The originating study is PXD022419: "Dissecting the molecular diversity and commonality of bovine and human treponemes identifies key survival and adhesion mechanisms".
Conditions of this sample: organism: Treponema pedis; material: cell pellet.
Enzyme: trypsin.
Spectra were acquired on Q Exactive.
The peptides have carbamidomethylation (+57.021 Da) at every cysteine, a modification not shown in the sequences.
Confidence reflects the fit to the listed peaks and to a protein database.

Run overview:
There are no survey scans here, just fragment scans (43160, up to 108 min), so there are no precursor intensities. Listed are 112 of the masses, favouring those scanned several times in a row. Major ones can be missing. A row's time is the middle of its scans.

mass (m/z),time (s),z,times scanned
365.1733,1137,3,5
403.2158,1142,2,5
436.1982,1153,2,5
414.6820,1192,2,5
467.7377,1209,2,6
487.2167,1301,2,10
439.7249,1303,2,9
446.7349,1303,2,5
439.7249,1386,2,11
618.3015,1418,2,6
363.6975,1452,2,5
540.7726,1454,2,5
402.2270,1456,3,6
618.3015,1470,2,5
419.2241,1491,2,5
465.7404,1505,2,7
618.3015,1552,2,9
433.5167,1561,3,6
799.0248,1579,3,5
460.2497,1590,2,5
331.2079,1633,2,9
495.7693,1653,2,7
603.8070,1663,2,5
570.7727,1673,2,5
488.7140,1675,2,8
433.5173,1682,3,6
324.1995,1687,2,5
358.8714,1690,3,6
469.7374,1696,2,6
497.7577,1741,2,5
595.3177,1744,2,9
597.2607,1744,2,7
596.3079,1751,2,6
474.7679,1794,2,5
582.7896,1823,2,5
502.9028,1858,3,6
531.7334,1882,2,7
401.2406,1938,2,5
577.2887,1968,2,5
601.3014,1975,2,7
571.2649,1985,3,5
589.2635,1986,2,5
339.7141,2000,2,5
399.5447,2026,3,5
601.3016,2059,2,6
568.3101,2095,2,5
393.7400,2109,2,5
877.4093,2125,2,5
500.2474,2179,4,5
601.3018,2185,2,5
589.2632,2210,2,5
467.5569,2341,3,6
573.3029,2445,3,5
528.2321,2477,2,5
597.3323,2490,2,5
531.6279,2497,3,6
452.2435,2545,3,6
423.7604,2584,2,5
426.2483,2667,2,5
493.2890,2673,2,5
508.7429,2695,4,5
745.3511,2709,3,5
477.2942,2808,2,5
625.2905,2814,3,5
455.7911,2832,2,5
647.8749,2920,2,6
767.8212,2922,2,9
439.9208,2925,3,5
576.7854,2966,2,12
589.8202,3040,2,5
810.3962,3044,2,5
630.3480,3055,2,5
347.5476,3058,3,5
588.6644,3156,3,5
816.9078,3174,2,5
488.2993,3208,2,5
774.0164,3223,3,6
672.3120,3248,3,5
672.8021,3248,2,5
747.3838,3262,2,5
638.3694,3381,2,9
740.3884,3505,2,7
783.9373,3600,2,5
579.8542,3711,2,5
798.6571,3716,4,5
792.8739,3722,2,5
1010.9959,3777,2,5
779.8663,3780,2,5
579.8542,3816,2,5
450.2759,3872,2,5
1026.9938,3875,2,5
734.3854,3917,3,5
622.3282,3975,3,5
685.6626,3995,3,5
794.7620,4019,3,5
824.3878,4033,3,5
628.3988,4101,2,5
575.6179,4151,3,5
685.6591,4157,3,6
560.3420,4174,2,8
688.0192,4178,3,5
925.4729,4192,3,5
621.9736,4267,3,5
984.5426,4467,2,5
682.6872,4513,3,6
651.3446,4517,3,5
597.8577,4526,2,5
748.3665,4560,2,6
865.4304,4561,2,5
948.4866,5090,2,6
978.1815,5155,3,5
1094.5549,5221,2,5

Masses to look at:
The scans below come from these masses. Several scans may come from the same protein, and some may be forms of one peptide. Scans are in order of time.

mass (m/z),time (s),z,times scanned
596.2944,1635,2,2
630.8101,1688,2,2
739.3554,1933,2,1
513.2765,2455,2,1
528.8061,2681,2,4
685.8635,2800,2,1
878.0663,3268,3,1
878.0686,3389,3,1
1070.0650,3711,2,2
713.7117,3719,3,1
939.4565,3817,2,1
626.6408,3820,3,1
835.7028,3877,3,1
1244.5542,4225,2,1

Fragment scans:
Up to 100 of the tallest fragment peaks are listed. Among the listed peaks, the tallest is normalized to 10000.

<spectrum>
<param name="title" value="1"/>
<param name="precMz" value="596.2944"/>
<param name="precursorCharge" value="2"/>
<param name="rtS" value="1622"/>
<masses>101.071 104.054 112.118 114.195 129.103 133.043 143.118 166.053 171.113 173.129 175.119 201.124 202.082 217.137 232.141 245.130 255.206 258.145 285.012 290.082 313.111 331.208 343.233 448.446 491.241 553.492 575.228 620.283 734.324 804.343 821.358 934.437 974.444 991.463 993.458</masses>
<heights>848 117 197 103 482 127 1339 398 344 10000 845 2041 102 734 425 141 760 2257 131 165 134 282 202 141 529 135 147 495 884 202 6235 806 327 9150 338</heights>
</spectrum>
Fragment ions: 175.119 (y1 +R), 232.141 (y2 +G), 331.208 (y3 +V), 491.241 (y4 +C), 620.283 (y5 +E), 734.324 (y6 +N), 821.358 (y7 +S), 934.437 (y8 +I), 991.463 (y9 +G), 201.124 (b2 +TV), 258.145 (b3 +G), 974.444 (y9-NH3), 173.129 (a2), 143.118 (internal GI-CO), 171.113 (internal GI), 202.082 (internal SN), 290.082 (internal EC), 133.043 (C(cam) immonium)
Rank 1: TVGISNECVGR
Chance of being right: 0.99

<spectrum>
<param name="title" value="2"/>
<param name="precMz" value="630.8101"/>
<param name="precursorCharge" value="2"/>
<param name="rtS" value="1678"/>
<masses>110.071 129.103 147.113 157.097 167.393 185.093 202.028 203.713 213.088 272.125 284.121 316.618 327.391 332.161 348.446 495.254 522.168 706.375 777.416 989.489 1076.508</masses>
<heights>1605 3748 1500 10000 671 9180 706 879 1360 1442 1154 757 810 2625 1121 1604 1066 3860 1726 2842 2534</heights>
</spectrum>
Fragment ions: 147.113 (y1 +K), 706.375 (y6), 777.416 (y7 +A), 989.489 (y9 +PD), 495.254 (y9^2), 185.093 (b2 +SP), 272.125 (b3 +S), 129.103 (y1-H2O), 157.097 (a2), 213.088 (internal PD), 332.161 (internal PAY)
Rank 1: SPSPDAPAYVEK
Chance of being right: 0.90

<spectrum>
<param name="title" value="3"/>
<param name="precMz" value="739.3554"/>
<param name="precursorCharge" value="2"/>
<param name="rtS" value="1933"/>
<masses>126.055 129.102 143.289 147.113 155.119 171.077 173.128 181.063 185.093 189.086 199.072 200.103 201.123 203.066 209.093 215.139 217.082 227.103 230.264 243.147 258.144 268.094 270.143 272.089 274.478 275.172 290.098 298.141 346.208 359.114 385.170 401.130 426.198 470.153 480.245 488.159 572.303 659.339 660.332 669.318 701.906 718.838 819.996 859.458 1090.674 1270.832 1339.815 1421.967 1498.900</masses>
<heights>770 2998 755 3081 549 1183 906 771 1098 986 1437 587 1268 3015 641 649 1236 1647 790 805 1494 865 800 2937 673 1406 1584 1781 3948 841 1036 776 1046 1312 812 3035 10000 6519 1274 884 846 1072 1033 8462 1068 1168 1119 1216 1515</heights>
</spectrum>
Fragment ions: 147.113 (y1 +K), 275.172 (y2 +Q), 346.208 (y3 +A), 572.303 (y5 +PE), 659.339 (y6 +S), 859.458 (y8 +SL), 217.082 (b2 +ES), 129.102 (y1-H2O), 258.144 (y2-NH3), 199.072 (b2-H2O), 401.130 (b4-H2O), 488.159 (b5-H2O), 189.086 (a2), 173.128 (internal SI-CO), 185.093 (internal SP), 200.103 (internal AQ), 201.123 (internal SI), 203.066 (internal SD), 209.093 (internal PE-H2O), 227.103 (internal PE), 272.089 (internal SSD-H2O), 290.098 (internal SSD), 298.141 (internal PEA), 385.170 (internal SPEA), 426.198 (internal PEAQ)
Rank 1: ESSDSISLSPEAQK
Chance of being right: 0.99

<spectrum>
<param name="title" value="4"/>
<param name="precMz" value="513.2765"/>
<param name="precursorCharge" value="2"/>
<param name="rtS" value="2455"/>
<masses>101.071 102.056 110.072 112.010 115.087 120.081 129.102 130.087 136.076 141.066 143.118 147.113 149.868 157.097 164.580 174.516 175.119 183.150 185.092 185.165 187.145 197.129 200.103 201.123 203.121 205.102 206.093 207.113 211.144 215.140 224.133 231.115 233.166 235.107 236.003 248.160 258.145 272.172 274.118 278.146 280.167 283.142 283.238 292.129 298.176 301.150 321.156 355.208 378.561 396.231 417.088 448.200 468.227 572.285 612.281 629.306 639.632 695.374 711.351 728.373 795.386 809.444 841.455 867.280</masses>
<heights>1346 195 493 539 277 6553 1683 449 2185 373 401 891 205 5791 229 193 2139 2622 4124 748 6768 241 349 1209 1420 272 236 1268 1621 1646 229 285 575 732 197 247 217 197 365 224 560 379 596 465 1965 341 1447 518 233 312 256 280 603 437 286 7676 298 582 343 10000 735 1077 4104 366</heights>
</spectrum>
Fragment ions: 175.119 (y1 +R), 572.285 (y4 +SFY), 629.306 (y5 +G), 728.373 (y6 +V), 841.455 (y7 +I), 185.092 (b2 +SP), 298.176 (b3 +I), 321.156 (y2-NH3), 468.227 (y3-NH3), 612.281 (y5-NH3), 711.351 (y6-NH3), 280.167 (b3-H2O), 157.097 (a2), 183.150 (internal PI-CO), 207.113 (internal SF-CO), 211.144 (internal PI), 235.107 (internal SF), 274.118 (internal GSF-H2O), 292.129 (internal GSF), 120.081 (F immonium), 136.076 (Y immonium)
Rank 1: SPIVGSFYR
Chance of being right: 0.99

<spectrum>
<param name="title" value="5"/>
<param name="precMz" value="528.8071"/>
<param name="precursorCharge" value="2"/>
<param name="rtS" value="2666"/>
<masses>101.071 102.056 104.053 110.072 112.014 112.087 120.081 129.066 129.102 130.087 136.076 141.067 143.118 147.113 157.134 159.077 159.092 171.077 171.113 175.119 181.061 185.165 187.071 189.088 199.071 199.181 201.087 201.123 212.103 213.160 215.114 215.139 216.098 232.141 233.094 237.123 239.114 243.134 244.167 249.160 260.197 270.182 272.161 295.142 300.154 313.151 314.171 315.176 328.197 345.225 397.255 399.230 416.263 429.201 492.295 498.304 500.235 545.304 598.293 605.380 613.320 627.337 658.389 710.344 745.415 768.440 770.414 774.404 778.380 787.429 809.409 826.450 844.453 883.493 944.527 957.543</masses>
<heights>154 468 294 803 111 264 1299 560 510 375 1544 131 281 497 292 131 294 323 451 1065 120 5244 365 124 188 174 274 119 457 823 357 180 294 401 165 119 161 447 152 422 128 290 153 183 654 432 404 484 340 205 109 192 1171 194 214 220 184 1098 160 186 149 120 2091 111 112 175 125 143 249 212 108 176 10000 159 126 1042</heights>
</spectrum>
Fragment ions: 175.119 (y1 +R), 232.141 (y2 +G), 345.225 (y3 +L), 416.263 (y4 +A), 545.304 (y5 +E), 658.389 (y6 +L), 787.429 (y7 +E), 844.453 (y8 +G), 957.543 (y9 +I), 213.160 (b2 +VI), 270.182 (b3 +G), 215.114 (y2-NH3), 328.197 (y3-NH3), 826.450 (y8-H2O), 185.165 (a2), 143.118 (internal IG-CO), 159.077 (internal GE-CO), 171.113 (internal IG), 187.071 (internal GE), 201.087 (internal EA), 215.139 (internal EL-CO), 243.134 (internal EL), 300.154 (internal IGE), 314.171 (internal LEA), 429.201 (internal GELE), 102.056 (E immonium), 112.087 (R-NH3 immonium)
Rank 1: VIGELEALGR
Chance of being right: 0.99

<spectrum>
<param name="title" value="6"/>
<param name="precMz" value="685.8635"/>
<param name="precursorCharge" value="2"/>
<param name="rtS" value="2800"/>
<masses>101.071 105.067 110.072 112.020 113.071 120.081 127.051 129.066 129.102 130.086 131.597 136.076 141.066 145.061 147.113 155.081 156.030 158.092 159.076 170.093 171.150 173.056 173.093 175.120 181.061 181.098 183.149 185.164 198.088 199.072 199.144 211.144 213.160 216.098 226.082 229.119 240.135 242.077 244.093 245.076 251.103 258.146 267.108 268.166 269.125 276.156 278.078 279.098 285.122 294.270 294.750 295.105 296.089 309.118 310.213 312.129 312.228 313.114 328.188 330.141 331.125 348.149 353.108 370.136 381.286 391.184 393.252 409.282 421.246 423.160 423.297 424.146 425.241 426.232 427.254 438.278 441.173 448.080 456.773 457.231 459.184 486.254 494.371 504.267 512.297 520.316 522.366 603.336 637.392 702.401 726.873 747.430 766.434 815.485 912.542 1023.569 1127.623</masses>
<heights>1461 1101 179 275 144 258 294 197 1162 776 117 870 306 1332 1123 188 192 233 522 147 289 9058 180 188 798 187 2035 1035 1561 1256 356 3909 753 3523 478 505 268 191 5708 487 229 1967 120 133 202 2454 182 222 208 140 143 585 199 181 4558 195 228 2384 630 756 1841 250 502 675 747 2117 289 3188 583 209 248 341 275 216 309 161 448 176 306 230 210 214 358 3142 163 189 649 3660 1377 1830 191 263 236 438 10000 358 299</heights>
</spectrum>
Fragment ions: 147.113 (y1 +K), 276.156 (y2 +E), 391.184 (y3 +D), 504.267 (y4 +L), 603.336 (y5 +V), 702.401 (y6 +V), 815.485 (y7 +L), 912.542 (y8 +P), 456.773 (y8^2), 1127.623 (y10 +SQ), 173.056 (b2 +DG), 244.093 (b3 +A), 331.125 (b4 +S), 459.184 (b5 +Q), 129.102 (y1-H2O), 130.086 (y1-NH3), 258.146 (y2-H2O), 486.254 (y4-H2O), 1023.569 (y9-NH3), 226.082 (b3-H2O), 313.114 (b4-H2O), 441.173 (b5-H2O), 145.061 (a2), 216.098 (a3), 129.066 (internal GA), 141.066 (internal AS-H2O), 159.076 (internal AS), 171.150 (internal VV-CO), 183.149 (internal PL-CO), 185.164 (internal LV-CO), 199.144 (internal VV), 211.144 (internal PL), 213.160 (internal LV), 229.119 (internal LD), 245.076 (internal DE), 310.213 (internal PLV), 312.228 (internal LVV), 328.188 (internal VLD), 409.282 (internal PLVV), 426.232 (internal SQPL), 427.254 (internal VVLD), 457.231 (internal VLDE), 522.366 (internal PLVVL), 637.392 (internal PLVVLD), 101.071 (Q immonium)
Rank 1: DGASQPLVVLDEK
Chance of being right: 0.99

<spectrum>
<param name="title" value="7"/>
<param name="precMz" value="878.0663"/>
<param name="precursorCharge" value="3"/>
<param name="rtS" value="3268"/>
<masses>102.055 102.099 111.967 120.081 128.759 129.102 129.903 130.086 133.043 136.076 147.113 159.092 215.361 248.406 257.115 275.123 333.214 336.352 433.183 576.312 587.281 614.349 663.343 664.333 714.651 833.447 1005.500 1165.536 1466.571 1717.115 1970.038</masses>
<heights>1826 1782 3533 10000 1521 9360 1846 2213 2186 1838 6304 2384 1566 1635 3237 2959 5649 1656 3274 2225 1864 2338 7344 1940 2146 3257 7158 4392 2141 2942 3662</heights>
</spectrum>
Fragment ions: 147.113 (y1 +K), 333.214 (y3 +SV), 576.312 (y5 +GW), 663.343 (y6 +S), 833.447 (y8 +GI), 1005.500 (y10 +GD), 1165.536 (y11 +C), 614.349 (b6), 587.281 (b11^2), 129.102 (y1-H2O), 130.086 (y1-NH3), 102.055 (E immonium), 120.081 (F immonium), 133.043 (C(cam) immonium), 159.092 (W immonium)
Rank 1: KDGSILMENNAM[Oxidation]FCGDGISGWSVK
Chance of being right: 0.85
Other candidates: anything else - 0.15

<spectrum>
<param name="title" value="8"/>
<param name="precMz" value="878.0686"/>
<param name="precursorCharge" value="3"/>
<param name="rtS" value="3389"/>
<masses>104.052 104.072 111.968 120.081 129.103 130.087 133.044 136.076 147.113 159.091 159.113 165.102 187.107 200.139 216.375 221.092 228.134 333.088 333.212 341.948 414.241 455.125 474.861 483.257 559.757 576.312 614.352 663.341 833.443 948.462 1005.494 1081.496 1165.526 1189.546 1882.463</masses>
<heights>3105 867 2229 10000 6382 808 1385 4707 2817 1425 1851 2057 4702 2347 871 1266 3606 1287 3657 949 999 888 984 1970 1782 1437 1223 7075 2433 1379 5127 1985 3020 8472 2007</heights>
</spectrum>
Same precursor as scan 7, but 2 min later. A modification may sit on another residue here, which would move the fragments between the two sites. Recurring here: that scan's b6, y1, y3, y5, y6, y8, y10 and y11.
Fragment ions: 147.113 (y1 +K), 333.212 (y3 +SV), 576.312 (y5 +GW), 663.341 (y6 +S), 833.443 (y8 +GI), 1005.494 (y10 +GD), 1165.526 (y11 +C), 614.352 (b6), 559.757 (b10^2), 1189.546 (b11 +A), 129.103 (y1-H2O), 130.087 (y1-NH3), 483.257 (b5-H2O), 159.113 (internal SV-CO), 187.107 (internal SV), 333.088 (internal CGD), 104.052 (M immonium), 120.081 (F immonium), 133.044 (C(cam) immonium), 159.091 (W immonium)
Rank 1: KDGSILM[Oxidation]ENNAMFCGDGISGWSVK
Chance of being right: 0.90

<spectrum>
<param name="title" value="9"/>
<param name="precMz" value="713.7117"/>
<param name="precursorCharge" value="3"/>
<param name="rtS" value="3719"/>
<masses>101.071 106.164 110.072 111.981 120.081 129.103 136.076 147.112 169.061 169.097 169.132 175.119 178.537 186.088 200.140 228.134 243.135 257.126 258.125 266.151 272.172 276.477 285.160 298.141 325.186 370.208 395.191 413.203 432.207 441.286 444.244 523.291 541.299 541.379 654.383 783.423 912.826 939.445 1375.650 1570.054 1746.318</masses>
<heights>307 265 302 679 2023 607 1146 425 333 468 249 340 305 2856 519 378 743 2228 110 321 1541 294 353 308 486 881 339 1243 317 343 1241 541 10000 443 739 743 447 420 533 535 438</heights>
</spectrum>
Fragment ions: 147.112 (y1 +K), 444.244 (y4 +PAE), 541.299 (y5 +P), 654.383 (y6 +L), 783.423 (y7 +E), 186.088 (b2 +AN), 257.126 (b3 +A), 370.208 (b4 +L), 129.103 (y1-H2O), 523.291 (y5-H2O), 169.061 (b2-NH3), 169.097 (internal PA), 243.135 (internal IE), 266.151 (internal PPA), 298.141 (internal PAE), 395.191 (internal PPAE)
Rank 1: ANALVSTGDVSDLIELPPAEK
Chance of being right: 0.90

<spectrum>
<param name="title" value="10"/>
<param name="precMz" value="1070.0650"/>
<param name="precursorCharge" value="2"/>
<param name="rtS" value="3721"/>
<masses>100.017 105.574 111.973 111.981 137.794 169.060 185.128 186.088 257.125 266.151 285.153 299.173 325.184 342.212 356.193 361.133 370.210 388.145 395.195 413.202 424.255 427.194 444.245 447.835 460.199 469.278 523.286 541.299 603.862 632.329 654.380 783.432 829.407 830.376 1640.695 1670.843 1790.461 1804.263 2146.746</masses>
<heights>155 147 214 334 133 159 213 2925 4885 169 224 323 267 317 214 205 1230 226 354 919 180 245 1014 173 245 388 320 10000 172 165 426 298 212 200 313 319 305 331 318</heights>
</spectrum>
Same neutral mass as scan 9, in a different charge state and at about the same time. Recurring here: that scan's b2, b3, b4, y4, y5, y6 and y7.
Fragment ions: 444.245 (y4), 541.299 (y5 +P), 654.380 (y6 +L), 783.432 (y7 +E), 1670.843 (y16), 186.088 (b2 +AN), 257.125 (b3 +A), 370.210 (b4 +L), 469.278 (b5 +V), 829.407 (b9), 523.286 (y5-H2O), 169.060 (b2-NH3), 342.212 (a4), 185.128 (internal AL), 266.151 (internal PPA), 299.173 (internal NAL), 361.133 (internal STGD), 395.195 (internal PPAE)
Rank 1: ANALVSTGDVSDLIELPPAEK
Chance of being right: 0.90

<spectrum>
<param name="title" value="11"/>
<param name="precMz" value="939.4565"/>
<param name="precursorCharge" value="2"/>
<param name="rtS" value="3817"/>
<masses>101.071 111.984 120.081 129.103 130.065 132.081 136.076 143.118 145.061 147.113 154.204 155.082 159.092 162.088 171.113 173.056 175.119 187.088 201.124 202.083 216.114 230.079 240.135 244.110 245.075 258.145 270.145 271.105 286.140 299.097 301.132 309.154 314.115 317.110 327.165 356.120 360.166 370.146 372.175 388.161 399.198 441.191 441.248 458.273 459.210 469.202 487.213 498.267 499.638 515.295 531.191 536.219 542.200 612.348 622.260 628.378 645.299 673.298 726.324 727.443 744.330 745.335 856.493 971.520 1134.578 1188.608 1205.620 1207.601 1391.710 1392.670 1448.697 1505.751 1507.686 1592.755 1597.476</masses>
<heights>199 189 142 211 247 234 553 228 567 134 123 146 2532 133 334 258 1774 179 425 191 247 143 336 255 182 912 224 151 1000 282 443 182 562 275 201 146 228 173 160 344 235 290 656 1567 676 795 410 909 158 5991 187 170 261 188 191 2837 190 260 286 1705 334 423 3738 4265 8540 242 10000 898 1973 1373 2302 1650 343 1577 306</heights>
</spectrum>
Fragment ions: 175.119 (y1 +R), 458.273 (y4 +PSV), 515.295 (y5 +G), 628.378 (y6 +L), 727.443 (y7 +V), 856.493 (y8 +E), 971.520 (y9 +D), 1134.578 (y10 +Y), 1205.620 (y11 +A), 1391.710 (y12 +W), 1448.697 (y13 +G), 1505.751 (y14 +G), 1592.755 (y15 +S), 173.056 (b2 +DG), 286.140 (b3 +L), 487.213 (b6 +SGG), 673.298 (b7 +W), 744.330 (b8 +A), 441.248 (y4-NH3), 498.267 (y5-NH3), 1188.608 (y11-NH3), 469.202 (b6-H2O), 726.324 (b8-H2O), 145.061 (a2), 258.145 (a3), 645.299 (a7), 143.118 (internal GL-CO), 155.082 (internal GP), 171.113 (internal GL), 201.124 (internal LS), 202.083 (internal SGG), 216.114 (internal GW-CO), 244.110 (internal GW), 245.075 (internal DE), 301.132 (internal GGW), 388.161 (internal SGGW), 536.219 (internal WAYD), 136.076 (Y immonium), 159.092 (W immonium)
Rank 1: DGLSGGWAYDEVLGPSVR
Chance of being right: 0.99

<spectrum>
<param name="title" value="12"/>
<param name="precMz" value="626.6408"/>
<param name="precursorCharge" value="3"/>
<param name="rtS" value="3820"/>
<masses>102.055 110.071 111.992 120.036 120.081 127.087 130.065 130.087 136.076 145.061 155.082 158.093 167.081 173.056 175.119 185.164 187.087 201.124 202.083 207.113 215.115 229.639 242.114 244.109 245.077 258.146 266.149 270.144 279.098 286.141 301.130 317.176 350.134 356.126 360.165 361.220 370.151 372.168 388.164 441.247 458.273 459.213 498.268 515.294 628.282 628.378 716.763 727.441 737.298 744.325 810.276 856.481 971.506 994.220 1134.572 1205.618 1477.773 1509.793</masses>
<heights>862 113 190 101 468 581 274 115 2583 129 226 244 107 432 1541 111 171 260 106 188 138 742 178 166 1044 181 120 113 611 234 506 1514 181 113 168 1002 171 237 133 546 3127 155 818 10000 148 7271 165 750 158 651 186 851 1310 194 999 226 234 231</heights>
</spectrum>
Same neutral mass as scan 11, in a different charge state and at about the same time. Recurring here: that scan's y4, y5, y6, y7, y8, y9, y10 and y11.
Fragment ions: 175.119 (y1 +R), 361.220 (y3 +SV), 458.273 (y4 +P), 229.639 (y4^2), 515.294 (y5 +G), 258.146 (y5^2), 628.378 (y6 +L), 727.441 (y7 +V), 856.481 (y8 +E), 971.506 (y9 +D), 1134.572 (y10 +Y), 1205.618 (y11 +A), 173.056 (b2 +DG), 286.141 (b3 +L), 744.325 (b8), 158.093 (y1-NH3), 441.247 (y4-NH3), 498.268 (y5-NH3), 145.061 (a2), 127.087 (internal GP-CO), 155.082 (internal GP), 201.124 (internal LS), 202.083 (internal SGG), 242.114 (internal GPS), 244.109 (internal GW), 245.077 (internal DE), 279.098 (internal YD), 301.130 (internal GGW), 350.134 (internal AYD), 372.168 (internal GGWA), 388.164 (internal SGGW), 102.055 (E immonium), 136.076 (Y immonium)
Rank 1: DGLSGGWAYDEVLGPSVR
Chance of being right: 0.99

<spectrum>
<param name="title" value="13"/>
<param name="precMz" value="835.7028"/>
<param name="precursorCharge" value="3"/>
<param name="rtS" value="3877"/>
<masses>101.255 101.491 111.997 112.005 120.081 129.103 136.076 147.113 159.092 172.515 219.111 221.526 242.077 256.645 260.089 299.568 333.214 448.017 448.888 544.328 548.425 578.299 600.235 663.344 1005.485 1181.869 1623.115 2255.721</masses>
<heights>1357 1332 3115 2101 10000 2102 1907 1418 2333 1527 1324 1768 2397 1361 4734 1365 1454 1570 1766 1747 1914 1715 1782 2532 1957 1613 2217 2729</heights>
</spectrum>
Fragment ions: 147.113 (y1 +K), 333.214 (y3 +SV), 663.344 (y6 +SGW), 260.089 (b3 +DGS), 129.103 (y1-H2O), 242.077 (b3-H2O), 120.081 (F immonium), 159.092 (W immonium)
Rank 1: DGSILM[Oxidation]ENNAMFCGDGISGWSVK at M+1
Chance of being right: 0.30
Other candidates: DGSILMENNAM[Oxidation]FCGDGISGWSVK at M+1 - 0.30; anything else - 0.40
These differ only in where the modification sits.

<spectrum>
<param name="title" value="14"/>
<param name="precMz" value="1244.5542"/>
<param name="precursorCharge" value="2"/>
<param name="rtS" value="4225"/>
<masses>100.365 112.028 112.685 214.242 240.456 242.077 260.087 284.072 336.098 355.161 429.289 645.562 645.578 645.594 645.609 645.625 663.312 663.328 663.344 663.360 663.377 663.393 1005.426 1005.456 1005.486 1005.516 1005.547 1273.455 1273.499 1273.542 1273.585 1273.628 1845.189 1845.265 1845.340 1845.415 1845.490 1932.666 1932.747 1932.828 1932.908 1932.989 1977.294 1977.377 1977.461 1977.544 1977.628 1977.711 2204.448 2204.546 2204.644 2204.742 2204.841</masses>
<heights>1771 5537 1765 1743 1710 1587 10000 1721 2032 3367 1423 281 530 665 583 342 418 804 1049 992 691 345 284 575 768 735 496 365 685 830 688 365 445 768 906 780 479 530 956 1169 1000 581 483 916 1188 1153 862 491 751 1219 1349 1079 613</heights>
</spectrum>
Fragment ions: 663.344 (y6), 1005.486 (y10), 260.087 (b3 +DGS), 242.077 (b3-H2O), 355.161 (b4-H2O)
Rank 1: DGSILMENNAMFCGDGISGWSVK
Chance of being right: 0.60
Other candidates: anything else - 0.40

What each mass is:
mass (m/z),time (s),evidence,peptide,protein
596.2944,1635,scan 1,TVGISNECVGR,Glycine reductase complex proprotein (S6A2E9)
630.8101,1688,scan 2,SPSPDAPAYVEK,Biotin carboxyl carrier protein of acetyl-CoA carboxylase (A0AA87NVS8)
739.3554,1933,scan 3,ESSDSISLSPEAQK,"Anti-sigma-28 factor, FlgM (S6A381)"
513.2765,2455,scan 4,SPIVGSFYR,Biotin carboxyl carrier protein of acetyl-CoA carboxylase (A0AA87NVS8)
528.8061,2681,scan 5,VIGELEALGR,Glycine reductase complex proprotein (S6A2E9)
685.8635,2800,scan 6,DGASQPLVVLDEK,Glycine reductase complex proprotein (S6A2E9)
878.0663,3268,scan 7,KDGSILMENNAM[Oxidation]FCGDGISGWSVK,Glycine reductase complex proprotein (S6A2E9)
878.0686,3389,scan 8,KDGSILM[Oxidation]ENNAMFCGDGISGWSVK,Glycine reductase complex proprotein (S6A2E9)
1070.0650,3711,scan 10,ANALVSTGDVSDLIELPPAEK,Glycine reductase complex proprotein (S6A2E9)
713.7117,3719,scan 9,ANALVSTGDVSDLIELPPAEK,Glycine reductase complex proprotein (S6A2E9)
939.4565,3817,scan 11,DGLSGGWAYDEVLGPSVR,Glycine reductase complex proprotein (S6A2E9)
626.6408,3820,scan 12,DGLSGGWAYDEVLGPSVR,Glycine reductase complex proprotein (S6A2E9)
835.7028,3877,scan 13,DGSILM[Oxidation]ENNAMFCGDGISGWSVK at M+1 (only a guess),"Glycine reductase complex proprotein (S6A2E9), if the peptide is right"
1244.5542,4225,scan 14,DGSILMENNAMFCGDGISGWSVK (uncertain),"Glycine reductase complex proprotein (S6A2E9), if the peptide is right"

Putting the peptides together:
- Scans 1, 5, 6, 7, 8, 9, 10, 11 and 12: 6 peptides of Glycine reductase complex proprotein (TPE_0063, S6A2E9, Treponema pedis). These scans cover residues 340-436 of its 441 residues. Scans 13 and 14 may belong here too.
- Scans 2 and 4: 2 peptides of Biotin carboxyl carrier protein of acetyl-CoA carboxylase (HMPREF9195_00469, A0AA87NVS8, Treponema medium). These scans cover residues 155-175 of its 227 residues.